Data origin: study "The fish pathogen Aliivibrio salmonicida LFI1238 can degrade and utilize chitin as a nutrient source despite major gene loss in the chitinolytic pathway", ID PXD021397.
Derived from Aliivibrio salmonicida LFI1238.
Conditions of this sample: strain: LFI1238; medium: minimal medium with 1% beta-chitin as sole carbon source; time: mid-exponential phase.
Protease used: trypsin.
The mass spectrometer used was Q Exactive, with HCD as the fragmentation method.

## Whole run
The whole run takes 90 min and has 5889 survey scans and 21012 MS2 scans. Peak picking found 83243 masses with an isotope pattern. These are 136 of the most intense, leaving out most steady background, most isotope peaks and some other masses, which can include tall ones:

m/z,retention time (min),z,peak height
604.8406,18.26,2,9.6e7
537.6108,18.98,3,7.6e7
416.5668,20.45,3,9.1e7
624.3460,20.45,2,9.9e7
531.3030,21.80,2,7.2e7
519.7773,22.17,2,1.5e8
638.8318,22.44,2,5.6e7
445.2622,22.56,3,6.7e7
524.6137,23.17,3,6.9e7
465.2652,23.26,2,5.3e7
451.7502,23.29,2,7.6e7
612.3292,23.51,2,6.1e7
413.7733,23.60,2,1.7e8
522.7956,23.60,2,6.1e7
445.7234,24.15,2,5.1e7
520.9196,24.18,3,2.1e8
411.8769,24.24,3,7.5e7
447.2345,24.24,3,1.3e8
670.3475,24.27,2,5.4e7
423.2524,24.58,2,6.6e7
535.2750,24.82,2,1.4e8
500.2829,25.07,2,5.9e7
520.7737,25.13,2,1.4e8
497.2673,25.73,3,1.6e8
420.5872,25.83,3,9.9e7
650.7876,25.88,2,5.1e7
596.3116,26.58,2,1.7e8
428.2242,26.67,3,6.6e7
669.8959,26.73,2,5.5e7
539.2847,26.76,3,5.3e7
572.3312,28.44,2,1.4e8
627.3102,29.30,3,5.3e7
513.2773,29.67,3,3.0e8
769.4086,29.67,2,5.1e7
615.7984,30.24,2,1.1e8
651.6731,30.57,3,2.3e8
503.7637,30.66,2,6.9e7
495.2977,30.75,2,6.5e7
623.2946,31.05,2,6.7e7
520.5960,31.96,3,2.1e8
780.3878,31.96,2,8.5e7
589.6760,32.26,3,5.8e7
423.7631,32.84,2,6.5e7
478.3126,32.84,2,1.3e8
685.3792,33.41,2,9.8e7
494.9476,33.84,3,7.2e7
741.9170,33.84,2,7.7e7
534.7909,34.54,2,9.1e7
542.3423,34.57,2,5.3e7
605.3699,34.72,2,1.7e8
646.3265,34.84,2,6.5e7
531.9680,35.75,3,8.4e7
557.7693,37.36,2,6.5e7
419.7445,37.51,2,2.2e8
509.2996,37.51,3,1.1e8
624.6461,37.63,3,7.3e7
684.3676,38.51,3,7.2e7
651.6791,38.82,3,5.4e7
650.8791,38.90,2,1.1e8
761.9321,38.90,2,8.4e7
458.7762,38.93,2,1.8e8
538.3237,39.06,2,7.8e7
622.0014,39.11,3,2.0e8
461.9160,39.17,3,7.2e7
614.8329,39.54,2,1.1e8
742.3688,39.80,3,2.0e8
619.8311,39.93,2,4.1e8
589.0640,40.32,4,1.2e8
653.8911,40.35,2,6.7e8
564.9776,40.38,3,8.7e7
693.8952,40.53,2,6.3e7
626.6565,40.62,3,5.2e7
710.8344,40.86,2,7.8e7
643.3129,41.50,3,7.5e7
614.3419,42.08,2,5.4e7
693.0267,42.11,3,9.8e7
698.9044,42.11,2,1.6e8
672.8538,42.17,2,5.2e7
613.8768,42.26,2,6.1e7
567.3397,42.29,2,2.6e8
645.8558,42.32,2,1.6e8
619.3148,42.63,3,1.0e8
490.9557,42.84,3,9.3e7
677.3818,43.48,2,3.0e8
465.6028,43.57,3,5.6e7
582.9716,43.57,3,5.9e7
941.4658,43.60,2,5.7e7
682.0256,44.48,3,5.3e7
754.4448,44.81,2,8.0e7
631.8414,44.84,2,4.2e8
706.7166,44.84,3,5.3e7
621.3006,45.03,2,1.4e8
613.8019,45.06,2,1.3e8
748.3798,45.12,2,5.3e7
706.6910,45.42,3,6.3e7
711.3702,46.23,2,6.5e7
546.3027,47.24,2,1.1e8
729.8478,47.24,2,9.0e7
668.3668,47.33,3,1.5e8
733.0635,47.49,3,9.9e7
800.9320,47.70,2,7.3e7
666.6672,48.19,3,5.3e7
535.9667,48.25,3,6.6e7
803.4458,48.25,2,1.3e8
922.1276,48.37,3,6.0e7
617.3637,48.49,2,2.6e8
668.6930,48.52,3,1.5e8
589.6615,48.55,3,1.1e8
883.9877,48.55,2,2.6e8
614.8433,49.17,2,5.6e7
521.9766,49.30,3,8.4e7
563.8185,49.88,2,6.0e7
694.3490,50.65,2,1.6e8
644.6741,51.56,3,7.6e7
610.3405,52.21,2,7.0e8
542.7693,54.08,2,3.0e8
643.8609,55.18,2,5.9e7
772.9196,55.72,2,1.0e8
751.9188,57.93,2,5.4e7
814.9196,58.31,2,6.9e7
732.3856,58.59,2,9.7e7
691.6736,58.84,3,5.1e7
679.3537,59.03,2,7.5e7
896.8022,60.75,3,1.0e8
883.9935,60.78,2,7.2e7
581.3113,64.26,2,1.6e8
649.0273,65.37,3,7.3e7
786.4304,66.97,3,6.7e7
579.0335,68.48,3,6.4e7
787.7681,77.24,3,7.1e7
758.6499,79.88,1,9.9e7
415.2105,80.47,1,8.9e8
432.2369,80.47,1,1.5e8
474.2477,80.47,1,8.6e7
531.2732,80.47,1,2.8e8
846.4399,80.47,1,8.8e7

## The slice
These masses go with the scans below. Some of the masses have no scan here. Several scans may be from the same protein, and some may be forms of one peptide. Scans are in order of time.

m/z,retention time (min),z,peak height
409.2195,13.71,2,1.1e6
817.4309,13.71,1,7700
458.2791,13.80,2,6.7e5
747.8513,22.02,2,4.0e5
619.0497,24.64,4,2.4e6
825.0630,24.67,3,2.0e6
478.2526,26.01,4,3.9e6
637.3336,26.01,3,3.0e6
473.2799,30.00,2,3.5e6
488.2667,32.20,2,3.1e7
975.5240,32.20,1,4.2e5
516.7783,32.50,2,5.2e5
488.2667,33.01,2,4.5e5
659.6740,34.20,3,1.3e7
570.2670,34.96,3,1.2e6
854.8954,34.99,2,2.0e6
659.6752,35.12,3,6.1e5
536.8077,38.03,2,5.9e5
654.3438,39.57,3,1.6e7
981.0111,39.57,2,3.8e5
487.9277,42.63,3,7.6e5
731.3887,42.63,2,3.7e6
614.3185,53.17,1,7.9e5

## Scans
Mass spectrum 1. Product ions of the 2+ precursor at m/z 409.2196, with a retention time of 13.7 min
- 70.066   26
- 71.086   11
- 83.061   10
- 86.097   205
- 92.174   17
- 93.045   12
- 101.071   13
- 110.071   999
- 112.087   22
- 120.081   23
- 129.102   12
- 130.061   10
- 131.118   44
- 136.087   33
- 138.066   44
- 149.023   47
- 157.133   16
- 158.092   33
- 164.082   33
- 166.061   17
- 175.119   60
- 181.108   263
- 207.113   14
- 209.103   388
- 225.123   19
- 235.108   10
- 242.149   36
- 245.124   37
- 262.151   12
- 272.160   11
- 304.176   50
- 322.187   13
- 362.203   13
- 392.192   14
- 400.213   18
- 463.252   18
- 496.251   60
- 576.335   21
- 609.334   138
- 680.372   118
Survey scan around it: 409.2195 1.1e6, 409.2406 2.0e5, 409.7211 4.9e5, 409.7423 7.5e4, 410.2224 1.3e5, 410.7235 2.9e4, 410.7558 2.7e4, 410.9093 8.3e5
Annotation:
mz,ion
175.119,y(1) +R
262.151,y(2) +S
496.251,y(4) +SF
609.334,y(5) +I
680.372,y(6) +A
209.103,b(2) +HA
322.187,b(3) +I
158.092,y(1)-NH3
245.124,y(2)-NH3
392.192,y(3)-NH3
304.176,b(3)-H2O
181.108,a(2)
400.213,precursor-H2O++
207.113,internal SF-CO
235.108,internal SF
272.160,internal AIS
86.097,imm L/I
110.071,imm H
112.087,imm R-NH3
120.081,imm F
Proposed peptide: HAISFSR
How sure: 99%

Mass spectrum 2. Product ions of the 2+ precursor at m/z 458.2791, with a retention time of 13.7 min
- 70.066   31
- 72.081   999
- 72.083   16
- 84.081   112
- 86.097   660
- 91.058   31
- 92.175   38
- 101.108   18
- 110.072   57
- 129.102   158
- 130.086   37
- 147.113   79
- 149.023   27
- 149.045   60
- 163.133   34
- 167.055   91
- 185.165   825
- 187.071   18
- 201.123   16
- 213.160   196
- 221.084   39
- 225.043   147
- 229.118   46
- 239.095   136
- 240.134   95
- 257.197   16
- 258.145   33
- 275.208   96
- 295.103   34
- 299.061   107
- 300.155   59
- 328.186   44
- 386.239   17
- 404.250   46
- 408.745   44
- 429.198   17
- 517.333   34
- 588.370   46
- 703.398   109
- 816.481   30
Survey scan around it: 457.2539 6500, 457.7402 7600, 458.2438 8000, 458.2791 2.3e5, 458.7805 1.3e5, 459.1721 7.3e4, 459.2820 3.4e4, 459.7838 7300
Annotation:
mz,ion
147.113,y(1) +K
275.208,y(2) +K
404.250,y(3) +E
517.333,y(4) +I
588.370,y(5) +A
703.398,y(6) +D
816.481,y(7) +L
408.745,y(7)++
213.160,b(2) +VL
328.186,b(3) +D
129.102,y(1)-H2O
130.086,y(1)-NH3
257.197,y(2)-H2O
386.239,y(3)-H2O
185.165,a(2)
187.071,internal DA
201.123,internal LD-CO
229.118,internal LD
240.134,internal EK-H2O
258.145,internal EK
300.155,internal LDA
429.198,internal DAIE
72.081,imm V
84.081,imm K-NH3
86.097,imm L/I
101.108,imm K
Proposed peptide: VLDAIEKK
How sure: 99%

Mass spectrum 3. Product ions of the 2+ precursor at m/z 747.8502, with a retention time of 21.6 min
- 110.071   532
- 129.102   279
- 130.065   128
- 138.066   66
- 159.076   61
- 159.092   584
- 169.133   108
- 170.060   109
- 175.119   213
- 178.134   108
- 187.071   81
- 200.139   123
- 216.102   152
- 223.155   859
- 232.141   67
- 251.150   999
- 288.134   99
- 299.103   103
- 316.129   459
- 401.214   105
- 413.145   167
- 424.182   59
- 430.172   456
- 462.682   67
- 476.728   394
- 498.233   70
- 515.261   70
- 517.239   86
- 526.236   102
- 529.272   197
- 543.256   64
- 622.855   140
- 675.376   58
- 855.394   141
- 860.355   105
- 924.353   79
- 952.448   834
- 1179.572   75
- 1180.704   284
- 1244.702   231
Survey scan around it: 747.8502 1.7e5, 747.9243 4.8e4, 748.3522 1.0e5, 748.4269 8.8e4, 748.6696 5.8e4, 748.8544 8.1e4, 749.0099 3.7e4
Annotation:
mz,ion
175.119,y(1) +R
401.214,y(3) +PE
529.272,y(4) +Q
855.394,y(7) +PND
952.448,y(8) +P
476.728,y(8)++
1179.572,y(10) +NL
316.129,b(2) +WE
430.172,b(3) +N
543.256,b(4) +L
413.145,b(3)-NH3
288.134,a(2)
515.261,a(4)
424.182,internal PPND
159.092,imm W
Proposed peptide: WENLPPNDQPER
How sure: 99%

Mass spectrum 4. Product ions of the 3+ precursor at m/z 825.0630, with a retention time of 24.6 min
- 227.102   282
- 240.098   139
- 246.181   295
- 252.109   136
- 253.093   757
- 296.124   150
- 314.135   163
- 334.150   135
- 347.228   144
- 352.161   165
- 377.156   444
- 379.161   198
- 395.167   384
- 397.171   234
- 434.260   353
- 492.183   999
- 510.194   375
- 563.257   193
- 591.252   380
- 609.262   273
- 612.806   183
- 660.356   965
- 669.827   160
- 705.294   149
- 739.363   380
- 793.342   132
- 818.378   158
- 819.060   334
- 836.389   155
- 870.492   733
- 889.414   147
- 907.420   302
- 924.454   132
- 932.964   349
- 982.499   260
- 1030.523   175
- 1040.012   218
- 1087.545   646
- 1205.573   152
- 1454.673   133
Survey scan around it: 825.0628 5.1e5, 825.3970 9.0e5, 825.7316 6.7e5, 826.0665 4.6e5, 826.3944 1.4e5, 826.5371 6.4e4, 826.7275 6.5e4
Annotation:
mz,ion
246.181,y(2) +VK
347.228,y(3) +T
434.260,y(4) +S
660.356,y(6) +PE
870.492,y(8) +PL
1030.523,y(9) +C[+57.0215]
1087.545,y(10) +G
612.806,y(11)++ +H
669.827,y(12)++ +N
932.964,y(18)++
982.499,y(19)++ +V
1040.012,y(20)++ +D
739.363,y(21)+++ +H
395.167,b(3) +EQH
510.194,b(4) +D
609.262,b(5) +V
836.389,b(8) +GGI
907.420,b(9) +A
924.454,y(18)-NH3++
240.098,b(2)-H2O
377.156,b(3)-H2O
492.183,b(4)-H2O
591.252,b(5)-H2O
705.294,b(7)-H2O
818.378,b(8)-H2O
889.414,b(9)-H2O
793.342,b(15)-H2O++
819.060,precursor-H2O+++
227.102,internal PE
252.109,internal NH
253.093,internal HD
296.124,internal PES-H2O
314.135,internal PES
352.161,internal HDV
Proposed peptide: EQHDVGGIAIDNHGC[+57.0215]PLPESTVK
How sure: 99%

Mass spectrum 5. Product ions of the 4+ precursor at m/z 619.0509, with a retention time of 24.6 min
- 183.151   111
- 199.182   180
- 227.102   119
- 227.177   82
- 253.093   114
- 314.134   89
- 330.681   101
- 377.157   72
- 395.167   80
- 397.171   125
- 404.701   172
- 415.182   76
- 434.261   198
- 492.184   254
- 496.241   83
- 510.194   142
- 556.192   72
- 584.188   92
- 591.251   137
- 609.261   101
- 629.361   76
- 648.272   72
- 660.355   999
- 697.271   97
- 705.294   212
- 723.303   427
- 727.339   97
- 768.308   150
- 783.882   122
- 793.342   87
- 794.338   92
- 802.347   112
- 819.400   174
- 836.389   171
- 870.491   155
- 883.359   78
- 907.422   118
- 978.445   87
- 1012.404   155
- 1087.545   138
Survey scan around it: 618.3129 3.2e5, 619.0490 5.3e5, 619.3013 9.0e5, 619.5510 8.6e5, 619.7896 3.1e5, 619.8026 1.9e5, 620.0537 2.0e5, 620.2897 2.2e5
Same neutral mass as scan 4, at another charge and at about the same time. Shared peaks include scan 4's b(4), b(5), b(8), b(9), y(4), y(6), y(8) and y(10).
Annotation:
mz,ion
434.261,y(4)
660.355,y(6) +PE
330.681,y(6)++
870.491,y(8) +PL
1087.545,y(10) +GC[+57.0215]
727.339,y(13)++ +DNH
783.882,y(14)++ +I
819.400,y(15)++ +A
395.167,b(3) +EQH
510.194,b(4) +D
609.261,b(5) +V
723.303,b(7) +GG
836.389,b(8) +I
907.422,b(9) +A
802.347,b(15)++
377.157,b(3)-H2O
492.184,b(4)-H2O
591.251,b(5)-H2O
648.272,b(6)-H2O
705.294,b(7)-H2O
793.342,b(15)-H2O++
227.102,internal PE
253.093,internal HD
314.134,internal PES
415.182,internal PEST
Proposed peptide: EQHDVGGIAIDNHGC[+57.0215]PLPESTVK
How sure: 99%

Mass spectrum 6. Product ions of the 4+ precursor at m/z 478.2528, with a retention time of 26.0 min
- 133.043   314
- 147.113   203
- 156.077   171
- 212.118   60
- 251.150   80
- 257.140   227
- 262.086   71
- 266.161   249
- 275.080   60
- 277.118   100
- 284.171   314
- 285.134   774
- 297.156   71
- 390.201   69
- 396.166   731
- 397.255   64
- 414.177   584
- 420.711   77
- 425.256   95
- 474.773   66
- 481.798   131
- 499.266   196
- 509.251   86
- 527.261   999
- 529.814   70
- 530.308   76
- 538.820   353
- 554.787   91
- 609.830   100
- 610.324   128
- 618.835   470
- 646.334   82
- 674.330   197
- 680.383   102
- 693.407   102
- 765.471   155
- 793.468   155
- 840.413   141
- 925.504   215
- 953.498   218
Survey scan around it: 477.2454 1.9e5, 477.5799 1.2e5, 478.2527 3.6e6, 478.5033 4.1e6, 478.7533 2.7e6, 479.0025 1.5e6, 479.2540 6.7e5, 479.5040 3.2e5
Annotation:
mz,ion
147.113,y(1) +K
284.171,y(2) +H
397.255,y(3) +I
693.407,y(6) +PAQ
425.256,y(7)++ +R
481.798,y(8)++ +L
538.820,y(9)++ +N
618.835,y(10)++ +C[+57.0215]
285.134,b(2) +HF
414.177,b(3) +E
527.261,b(4) +L
674.330,b(5) +F
266.161,y(2)-H2O
530.308,y(9)-NH3++
610.324,y(10)-NH3++
396.166,b(3)-H2O
509.251,b(4)-H2O
257.140,a(2)
499.266,a(4)
646.334,a(5)
251.150,internal IH
275.080,internal C[+57.0215]N
277.118,internal FE
297.156,internal PAQ
390.201,internal FEL
133.043,imm C(cam)
Proposed peptide: HFELFC[+57.0215]NLRPAQIHK
How sure: 99%

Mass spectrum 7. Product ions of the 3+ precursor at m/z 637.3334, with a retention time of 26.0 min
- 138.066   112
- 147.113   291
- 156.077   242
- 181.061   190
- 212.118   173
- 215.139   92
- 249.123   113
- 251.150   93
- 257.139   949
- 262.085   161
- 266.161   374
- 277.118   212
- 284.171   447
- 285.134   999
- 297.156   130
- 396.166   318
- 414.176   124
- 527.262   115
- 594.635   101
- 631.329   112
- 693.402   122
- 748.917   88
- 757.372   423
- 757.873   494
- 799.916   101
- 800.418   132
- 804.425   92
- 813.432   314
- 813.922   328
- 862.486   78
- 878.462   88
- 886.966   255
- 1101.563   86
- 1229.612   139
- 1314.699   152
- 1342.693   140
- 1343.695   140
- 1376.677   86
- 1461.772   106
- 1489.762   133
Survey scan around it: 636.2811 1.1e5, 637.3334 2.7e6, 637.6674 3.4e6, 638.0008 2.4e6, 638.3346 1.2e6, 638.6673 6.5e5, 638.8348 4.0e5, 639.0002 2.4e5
The same neutral mass as scan 6, at another charge and at about the same time. Recurring here: that scan's b(2), b(3), b(4), y(1), y(2) and y(6).
Annotation:
mz,ion
147.113,y(1) +K
284.171,y(2) +H
693.402,y(6)
748.917,y(12)++
813.432,y(13)++ +E
886.966,y(14)++ +F
285.134,b(2) +HF
414.176,b(3) +E
527.262,b(4) +L
757.372,b(12)++
266.161,y(2)-H2O
804.425,y(13)-H2O++
396.166,b(3)-H2O
257.139,a(2)
631.329,precursor-H2O+++
249.123,internal FE-CO
251.150,internal IH
277.118,internal FE
297.156,internal PAQ
757.873,b(12)++ M+1
Proposed peptide: HFELFC[+57.0215]NLRPAQIHK
How sure: 99%

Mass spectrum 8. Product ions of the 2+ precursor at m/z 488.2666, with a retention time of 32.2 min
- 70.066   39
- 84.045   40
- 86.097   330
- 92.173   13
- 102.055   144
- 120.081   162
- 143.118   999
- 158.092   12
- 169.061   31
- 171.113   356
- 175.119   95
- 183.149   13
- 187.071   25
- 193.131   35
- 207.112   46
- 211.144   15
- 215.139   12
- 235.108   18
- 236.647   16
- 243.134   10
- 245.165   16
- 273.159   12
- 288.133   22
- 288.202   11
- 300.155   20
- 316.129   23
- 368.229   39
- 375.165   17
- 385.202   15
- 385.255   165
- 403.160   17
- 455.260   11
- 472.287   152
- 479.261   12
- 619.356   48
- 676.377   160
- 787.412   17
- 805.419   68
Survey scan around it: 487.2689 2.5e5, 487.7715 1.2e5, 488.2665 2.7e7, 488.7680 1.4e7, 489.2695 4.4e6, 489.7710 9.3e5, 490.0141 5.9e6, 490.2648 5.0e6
Annotation:
mz,ion
175.119,y(1) +R
288.202,y(2) +L
385.255,y(3) +P
472.287,y(4) +S
236.647,y(4)++
619.356,y(5) +F
676.377,y(6) +G
805.419,y(7) +E
171.113,b(2) +GL
300.155,b(3) +E
158.092,y(1)-NH3
368.229,y(3)-NH3
455.260,y(4)-NH3
787.412,y(7)-H2O
143.118,a(2)
479.261,precursor-H2O++
169.061,internal EG-H2O
183.149,internal PL-CO
187.071,internal EG
207.112,internal FS-CO
211.144,internal PL
215.139,internal LE-CO
235.108,internal FS
243.134,internal LE
70.066,imm P
84.045,imm E-H2O
86.097,imm L/I
102.055,imm E
120.081,imm F
Proposed peptide: GLEGFSPLR
How sure: 99%

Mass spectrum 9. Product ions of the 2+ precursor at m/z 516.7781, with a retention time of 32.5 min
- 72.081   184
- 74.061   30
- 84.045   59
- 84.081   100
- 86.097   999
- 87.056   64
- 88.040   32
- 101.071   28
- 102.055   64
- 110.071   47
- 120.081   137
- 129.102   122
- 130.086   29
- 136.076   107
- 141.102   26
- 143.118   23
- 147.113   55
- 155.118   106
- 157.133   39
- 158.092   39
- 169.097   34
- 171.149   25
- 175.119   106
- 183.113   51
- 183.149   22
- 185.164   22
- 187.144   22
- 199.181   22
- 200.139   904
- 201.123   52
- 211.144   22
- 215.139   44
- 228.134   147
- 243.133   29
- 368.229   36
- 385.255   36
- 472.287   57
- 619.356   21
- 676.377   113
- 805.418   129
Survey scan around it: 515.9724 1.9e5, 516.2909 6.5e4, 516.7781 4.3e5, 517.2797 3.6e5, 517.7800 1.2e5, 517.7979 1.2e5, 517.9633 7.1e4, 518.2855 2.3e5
Compared with scan 8, the neutral mass is about 57.02 Da heavier. Recurring here: scan 8's y(1), y(3), y(4), y(5), y(6) and y(7). Shifted by that mass: that scan's b(2) to 228.134.
Annotation:
mz,ion
175.119,y(1) +R
385.255,y(3) +PL
472.287,y(4) +S
619.356,y(5) +F
676.377,y(6) +G
805.418,y(7) +E
228.134,b(2) +[+57.0215]-GL
158.092,y(1)-NH3
368.229,y(3)-NH3
87.056,a(1)
200.139,a(2)
183.149,internal PL-CO
211.144,internal PL
215.139,internal LE-CO
243.133,internal LE
84.045,imm E-H2O
86.097,imm L/I
102.055,imm E
120.081,imm F
Proposed peptide: [+57.0215]-GLEGFSPLR
How sure: 70%
Next best: something else, 30%

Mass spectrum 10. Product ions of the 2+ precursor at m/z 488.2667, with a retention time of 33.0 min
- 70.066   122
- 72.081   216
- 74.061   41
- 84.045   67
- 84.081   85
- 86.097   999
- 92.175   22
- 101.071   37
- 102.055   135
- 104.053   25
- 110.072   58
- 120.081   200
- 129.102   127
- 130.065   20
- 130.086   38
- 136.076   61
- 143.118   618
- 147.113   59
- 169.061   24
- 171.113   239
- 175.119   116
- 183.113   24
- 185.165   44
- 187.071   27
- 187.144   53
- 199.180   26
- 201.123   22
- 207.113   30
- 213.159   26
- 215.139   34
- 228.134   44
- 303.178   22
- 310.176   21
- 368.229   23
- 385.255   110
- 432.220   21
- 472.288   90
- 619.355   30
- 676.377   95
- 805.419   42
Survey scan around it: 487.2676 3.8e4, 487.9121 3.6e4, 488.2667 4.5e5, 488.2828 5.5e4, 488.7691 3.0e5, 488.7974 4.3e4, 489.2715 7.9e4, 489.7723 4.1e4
The same precursor as scan 8. Shared peaks include scan 8's b(2), y(1), y(3), y(4), y(5), y(6) and y(7).
Annotation:
mz,ion
175.119,y(1) +R
385.255,y(3) +PL
472.288,y(4) +S
619.355,y(5) +F
676.377,y(6) +G
805.419,y(7) +E
171.113,b(2) +GL
368.229,y(3)-NH3
228.134,y(4)-NH3++
143.118,a(2)
169.061,internal EG-H2O
187.071,internal EG
70.066,imm P
84.045,imm E-H2O
86.097,imm L/I
102.055,imm E
120.081,imm F
Proposed peptide: GLEGFSPLR
How sure: 99%

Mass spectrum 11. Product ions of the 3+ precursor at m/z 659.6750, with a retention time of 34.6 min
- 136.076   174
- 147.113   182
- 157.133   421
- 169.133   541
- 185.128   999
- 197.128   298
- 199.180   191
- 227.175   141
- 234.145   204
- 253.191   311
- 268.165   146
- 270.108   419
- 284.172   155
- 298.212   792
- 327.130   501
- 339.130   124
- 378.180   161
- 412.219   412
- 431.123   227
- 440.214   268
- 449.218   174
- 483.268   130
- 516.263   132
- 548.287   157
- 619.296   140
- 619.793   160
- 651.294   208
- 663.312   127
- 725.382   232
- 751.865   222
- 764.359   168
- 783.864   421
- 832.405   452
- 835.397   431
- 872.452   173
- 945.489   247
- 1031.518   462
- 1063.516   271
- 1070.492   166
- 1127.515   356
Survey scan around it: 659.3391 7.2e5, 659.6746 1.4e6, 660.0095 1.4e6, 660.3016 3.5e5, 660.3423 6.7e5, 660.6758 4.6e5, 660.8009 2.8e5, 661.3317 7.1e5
Annotation:
mz,ion
147.113,y(1) +K
284.172,y(2) +H
483.268,y(4) +QA
1070.492,y(9)
1127.515,y(10) +G
783.864,y(15)++
185.128,b(2) +IA
298.212,b(3) +I
1063.516,y(10)-CH4SO
751.865,y(15)-CH4SO++
157.133,a(2)
268.165,internal LPG
270.108,internal PGD
327.130,internal PGDG
440.214,internal PGDGI
Proposed peptide: IAILPGDGIGPEVM[+15.9949]DQAHK
How sure: 90%
Likely also present: KLMVEC[+57.0215]AIPVATDVAC[+57.0215]AK (3+), giving y(3) 378.180, y(4) 449.218, y(5) 548.287, y(6) 663.312, y(7) 764.359, b(7) 832.405, y(8) 835.397, b(8) 945.489, y(10) 1031.518

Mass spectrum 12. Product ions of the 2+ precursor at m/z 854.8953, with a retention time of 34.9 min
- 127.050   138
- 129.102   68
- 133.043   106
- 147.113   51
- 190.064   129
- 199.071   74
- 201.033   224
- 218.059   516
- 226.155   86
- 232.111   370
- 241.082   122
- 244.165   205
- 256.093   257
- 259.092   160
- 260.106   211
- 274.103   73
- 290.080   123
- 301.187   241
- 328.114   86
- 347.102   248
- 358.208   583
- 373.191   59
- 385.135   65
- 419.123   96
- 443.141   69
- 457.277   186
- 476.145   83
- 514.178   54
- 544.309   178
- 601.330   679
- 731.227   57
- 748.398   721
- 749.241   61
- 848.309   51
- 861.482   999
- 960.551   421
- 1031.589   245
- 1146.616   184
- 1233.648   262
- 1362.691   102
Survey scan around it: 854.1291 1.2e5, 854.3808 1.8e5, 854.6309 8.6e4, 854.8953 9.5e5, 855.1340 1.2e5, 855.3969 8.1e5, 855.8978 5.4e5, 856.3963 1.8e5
Annotation:
mz,ion
147.113,y(1) +K
244.165,y(2) +P
301.187,y(3) +G
358.208,y(4) +G
457.277,y(5) +V
544.309,y(6) +S
601.330,y(7) +G
748.398,y(8) +F
861.482,y(9) +L
960.551,y(10) +V
1031.589,y(11) +A
1146.616,y(12) +D
1233.648,y(13) +S
1362.691,y(14) +E
218.059,b(2) +GC[+57.0215]
347.102,b(3) +E
476.145,b(4) +E
749.241,b(7) +SDA
848.309,b(8) +V
129.102,y(1)-H2O
226.155,y(2)-H2O
731.227,b(7)-H2O
190.064,a(2)
241.082,internal EE-H2O
256.093,internal SDA-H2O
259.092,internal EE
274.103,internal SDA
290.080,internal C[+57.0215]E
419.123,internal C[+57.0215]EE
133.043,imm C(cam)
Proposed peptide: GC[+57.0215]EESDAVLFGSVGGPK
How sure: 99%

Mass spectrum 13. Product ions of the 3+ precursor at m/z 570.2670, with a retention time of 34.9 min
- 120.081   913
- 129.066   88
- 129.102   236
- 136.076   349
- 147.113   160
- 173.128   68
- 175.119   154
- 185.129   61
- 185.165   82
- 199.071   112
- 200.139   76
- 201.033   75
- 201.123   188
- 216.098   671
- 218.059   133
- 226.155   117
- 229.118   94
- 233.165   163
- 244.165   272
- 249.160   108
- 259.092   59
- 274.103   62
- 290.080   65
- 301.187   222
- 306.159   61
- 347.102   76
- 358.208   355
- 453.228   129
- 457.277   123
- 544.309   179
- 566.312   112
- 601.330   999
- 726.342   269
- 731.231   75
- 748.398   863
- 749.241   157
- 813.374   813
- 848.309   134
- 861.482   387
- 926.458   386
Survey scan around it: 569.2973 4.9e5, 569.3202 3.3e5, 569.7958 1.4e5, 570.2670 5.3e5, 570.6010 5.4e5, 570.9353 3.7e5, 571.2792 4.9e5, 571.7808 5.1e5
The same neutral mass as scan 12, at another charge and at about the same time. The peaks in common include scan 12's y(2), y(3), y(4), y(5), y(6), y(7), y(8) and y(9).
Annotation:
mz,ion
147.113,y(1) +K
244.165,y(2) +P
301.187,y(3) +G
358.208,y(4) +G
457.277,y(5) +V
544.309,y(6) +S
601.330,y(7) +G
748.398,y(8) +F
861.482,y(9) +L
218.059,b(2) +GC[+57.0215]
347.102,b(3) +E
749.241,b(7)
848.309,b(8) +V
129.102,y(1)-H2O
226.155,y(2)-H2O
731.231,b(7)-H2O
259.092,internal EE
274.103,internal SDA
290.080,internal C[+57.0215]E
120.081,imm F
Proposed peptide: GC[+57.0215]EESDAVLFGSVGGPK
How sure: 99%

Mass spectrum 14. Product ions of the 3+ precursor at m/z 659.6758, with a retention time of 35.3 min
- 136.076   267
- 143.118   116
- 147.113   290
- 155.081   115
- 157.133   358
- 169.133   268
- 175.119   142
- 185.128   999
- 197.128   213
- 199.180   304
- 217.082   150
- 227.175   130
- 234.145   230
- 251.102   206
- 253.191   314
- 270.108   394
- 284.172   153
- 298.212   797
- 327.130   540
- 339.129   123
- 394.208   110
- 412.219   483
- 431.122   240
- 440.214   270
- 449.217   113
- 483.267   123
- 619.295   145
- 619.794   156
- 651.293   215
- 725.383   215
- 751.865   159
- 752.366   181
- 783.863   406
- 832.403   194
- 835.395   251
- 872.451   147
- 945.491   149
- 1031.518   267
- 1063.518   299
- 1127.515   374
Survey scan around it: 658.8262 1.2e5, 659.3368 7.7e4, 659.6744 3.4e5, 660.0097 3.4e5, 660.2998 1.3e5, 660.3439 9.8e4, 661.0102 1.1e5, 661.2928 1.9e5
The same precursor as scan 11. Shared peaks include that scan's b(2), b(3), y(1), y(2), y(4), y(10) and y(15)++.
Annotation:
mz,ion
147.113,y(1) +K
284.172,y(2) +H
483.267,y(4) +QA
1127.515,y(10)
783.863,y(15)++
185.128,b(2) +IA
298.212,b(3) +I
1063.518,y(10)-CH4SO
751.865,y(15)-CH4SO++
157.133,a(2)
270.108,internal PGD
327.130,internal PGDG
440.214,internal PGDGI
752.366,y(15)-CH4SO++ M+1
Proposed peptide: IAILPGDGIGPEVM[+15.9949]DQAHK
How sure: 90%

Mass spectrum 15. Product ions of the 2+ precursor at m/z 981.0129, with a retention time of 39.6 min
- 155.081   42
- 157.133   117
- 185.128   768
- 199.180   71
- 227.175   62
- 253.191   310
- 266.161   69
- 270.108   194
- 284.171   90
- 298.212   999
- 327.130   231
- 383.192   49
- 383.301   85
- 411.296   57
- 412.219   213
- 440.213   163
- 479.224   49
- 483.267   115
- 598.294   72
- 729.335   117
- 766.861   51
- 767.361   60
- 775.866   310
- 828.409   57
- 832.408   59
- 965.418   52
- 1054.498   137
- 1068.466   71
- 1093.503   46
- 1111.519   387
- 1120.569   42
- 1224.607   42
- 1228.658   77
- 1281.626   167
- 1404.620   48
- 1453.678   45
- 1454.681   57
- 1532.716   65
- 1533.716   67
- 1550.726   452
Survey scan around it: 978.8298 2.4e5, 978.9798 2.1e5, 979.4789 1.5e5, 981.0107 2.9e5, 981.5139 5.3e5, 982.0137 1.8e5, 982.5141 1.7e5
Compared with scan 11, this peptide measures about 15.99 Da lighter. The peaks in common include that scan's b(2), b(3), y(2) and y(4). Moved by the same mass, divided by the ion's charge: scan 11's y(9) to 1054.498, y(10) to 1111.519, y(15)++ to 775.866.
Annotation:
mz,ion
284.171,y(2) +HK
483.267,y(4) +QA
598.294,y(5) +D
729.335,y(6) +M
828.409,y(7) +V
1054.498,y(9) +PE
1111.519,y(10) +G
1224.607,y(11) +I
1281.626,y(12) +G
1453.678,y(14) +GD
1550.726,y(15) +P
775.866,y(15)++
832.408,y(16)++ +L
185.128,b(2) +IA
298.212,b(3) +I
411.296,b(4) +L
266.161,y(2)-H2O
1093.503,y(10)-H2O
1532.716,y(15)-H2O
766.861,y(15)-H2O++
157.133,a(2)
383.301,a(4)
155.081,internal PG
199.180,internal IL-CO
227.175,internal IL
270.108,internal PGD
327.130,internal PGDG
383.192,internal LPGD
440.213,internal PGDGI
767.361,y(15)-H2O++ M+1
1454.681,y(14) M+1
1533.716,y(15)-H2O M+1
Proposed peptide: IAILPGDGIGPEVMDQAHK
How sure: 99%

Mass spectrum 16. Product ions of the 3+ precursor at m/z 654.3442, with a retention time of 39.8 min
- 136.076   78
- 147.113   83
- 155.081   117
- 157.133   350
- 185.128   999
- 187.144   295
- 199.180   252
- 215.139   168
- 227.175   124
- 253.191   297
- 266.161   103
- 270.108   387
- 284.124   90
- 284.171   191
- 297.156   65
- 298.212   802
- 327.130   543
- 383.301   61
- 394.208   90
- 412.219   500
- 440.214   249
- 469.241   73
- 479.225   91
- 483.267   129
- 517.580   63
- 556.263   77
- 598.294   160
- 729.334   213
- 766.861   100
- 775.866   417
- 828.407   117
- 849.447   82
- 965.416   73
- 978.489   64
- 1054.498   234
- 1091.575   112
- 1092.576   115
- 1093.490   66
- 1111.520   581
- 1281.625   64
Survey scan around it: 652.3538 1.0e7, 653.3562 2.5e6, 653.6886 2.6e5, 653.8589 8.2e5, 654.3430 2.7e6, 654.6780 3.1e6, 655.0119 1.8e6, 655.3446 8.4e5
Same neutral mass as scan 15, in a different charge state and at about the same time. Recurring here: scan 15's y(4), y(5), y(6), y(7), y(9), y(10), y(12) and y(15)++.
Annotation:
mz,ion
147.113,y(1) +K
284.171,y(2) +H
483.267,y(4) +QA
598.294,y(5) +D
729.334,y(6) +M
828.407,y(7) +V
479.225,y(8)++ +E
1054.498,y(9) +P
1111.520,y(10) +G
556.263,y(10)++
1281.625,y(12) +GI
775.866,y(15)++ +PGD
185.128,b(2) +IA
298.212,b(3) +I
266.161,y(2)-H2O
766.861,y(15)-H2O++
157.133,a(2)
155.081,internal PG
199.180,internal IL-CO
227.175,internal IL
270.108,internal PGD
284.124,internal GPE
327.130,internal PGDG
440.214,internal PGDGI
Proposed peptide: IAILPGDGIGPEVMDQAHK
How sure: 99%

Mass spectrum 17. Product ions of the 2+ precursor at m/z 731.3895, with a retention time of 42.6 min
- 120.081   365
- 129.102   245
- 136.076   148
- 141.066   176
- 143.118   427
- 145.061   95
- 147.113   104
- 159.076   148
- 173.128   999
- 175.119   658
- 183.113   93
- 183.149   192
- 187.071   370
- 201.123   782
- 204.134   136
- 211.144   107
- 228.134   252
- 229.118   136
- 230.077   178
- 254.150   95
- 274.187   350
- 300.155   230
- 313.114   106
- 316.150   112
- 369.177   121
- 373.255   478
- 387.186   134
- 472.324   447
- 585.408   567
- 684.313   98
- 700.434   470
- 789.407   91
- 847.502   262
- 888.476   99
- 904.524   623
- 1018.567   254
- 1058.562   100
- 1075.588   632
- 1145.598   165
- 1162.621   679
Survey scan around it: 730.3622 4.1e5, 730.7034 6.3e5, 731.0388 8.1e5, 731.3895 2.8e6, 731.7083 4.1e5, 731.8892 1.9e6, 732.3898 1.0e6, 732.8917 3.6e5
Annotation:
mz,ion
175.119,y(1) +R
274.187,y(2) +V
373.255,y(3) +V
472.324,y(4) +V
585.408,y(5) +I
700.434,y(6) +D
847.502,y(7) +F
904.524,y(8) +G
1018.567,y(9) +N
1075.588,y(10) +G
1162.621,y(11) +S
187.071,b(2) +AD
300.155,b(3) +I
387.186,b(4) +S
1058.562,y(10)-NH3
1145.598,y(11)-NH3
369.177,b(4)-H2O
159.076,a(2)
145.061,internal SG
173.128,internal IS-CO
183.113,internal IS-H2O
201.123,internal IS
229.118,internal DI
316.150,internal DIS
120.081,imm F
Proposed peptide: ADISGNGFDIVVVR
How sure: 99%

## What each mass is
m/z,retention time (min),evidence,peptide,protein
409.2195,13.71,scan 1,HAISFSR,leuB
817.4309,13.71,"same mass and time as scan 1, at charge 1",HAISFSR,leuB
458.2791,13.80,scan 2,VLDAIEKK,leuB
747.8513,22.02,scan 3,WENLPPNDQPER,leuB
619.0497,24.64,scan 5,EQHDVGGIAIDNHGC[+57.0215]PLPESTVK,leuB
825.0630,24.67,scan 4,EQHDVGGIAIDNHGC[+57.0215]PLPESTVK,leuB
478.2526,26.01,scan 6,HFELFC[+57.0215]NLRPAQIHK,leuB
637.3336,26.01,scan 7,HFELFC[+57.0215]NLRPAQIHK,leuB
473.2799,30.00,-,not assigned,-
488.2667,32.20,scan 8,GLEGFSPLR,leuB
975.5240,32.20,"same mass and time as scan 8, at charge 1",GLEGFSPLR,leuB
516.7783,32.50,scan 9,[+57.0215]-GLEGFSPLR (uncertain),"leuB, if the peptide is right"
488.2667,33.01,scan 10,GLEGFSPLR,leuB
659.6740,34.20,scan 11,IAILPGDGIGPEVM[+15.9949]DQAHK,leuB
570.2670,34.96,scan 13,GC[+57.0215]EESDAVLFGSVGGPK,leuB
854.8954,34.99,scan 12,GC[+57.0215]EESDAVLFGSVGGPK,leuB
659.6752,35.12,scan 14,IAILPGDGIGPEVM[+15.9949]DQAHK,leuB
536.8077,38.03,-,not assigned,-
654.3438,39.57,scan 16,IAILPGDGIGPEVMDQAHK,leuB
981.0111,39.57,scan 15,IAILPGDGIGPEVMDQAHK,leuB
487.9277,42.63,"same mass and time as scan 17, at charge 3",ADISGNGFDIVVVR,leuB
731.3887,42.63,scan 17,ADISGNGFDIVVVR,leuB
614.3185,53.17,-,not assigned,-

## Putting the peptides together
- Scans 1, 2, 3, 4, 5, 6, 7, 8, 10, 11, 12, 13, 14, 15, 16 and 17: 9 peptides of 3-isopropylmalate dehydrogenase (leuB, B6ELJ9). These scans cover residues 8-93 and 102-139 of its 363 residues. Scan 9 may belong here too.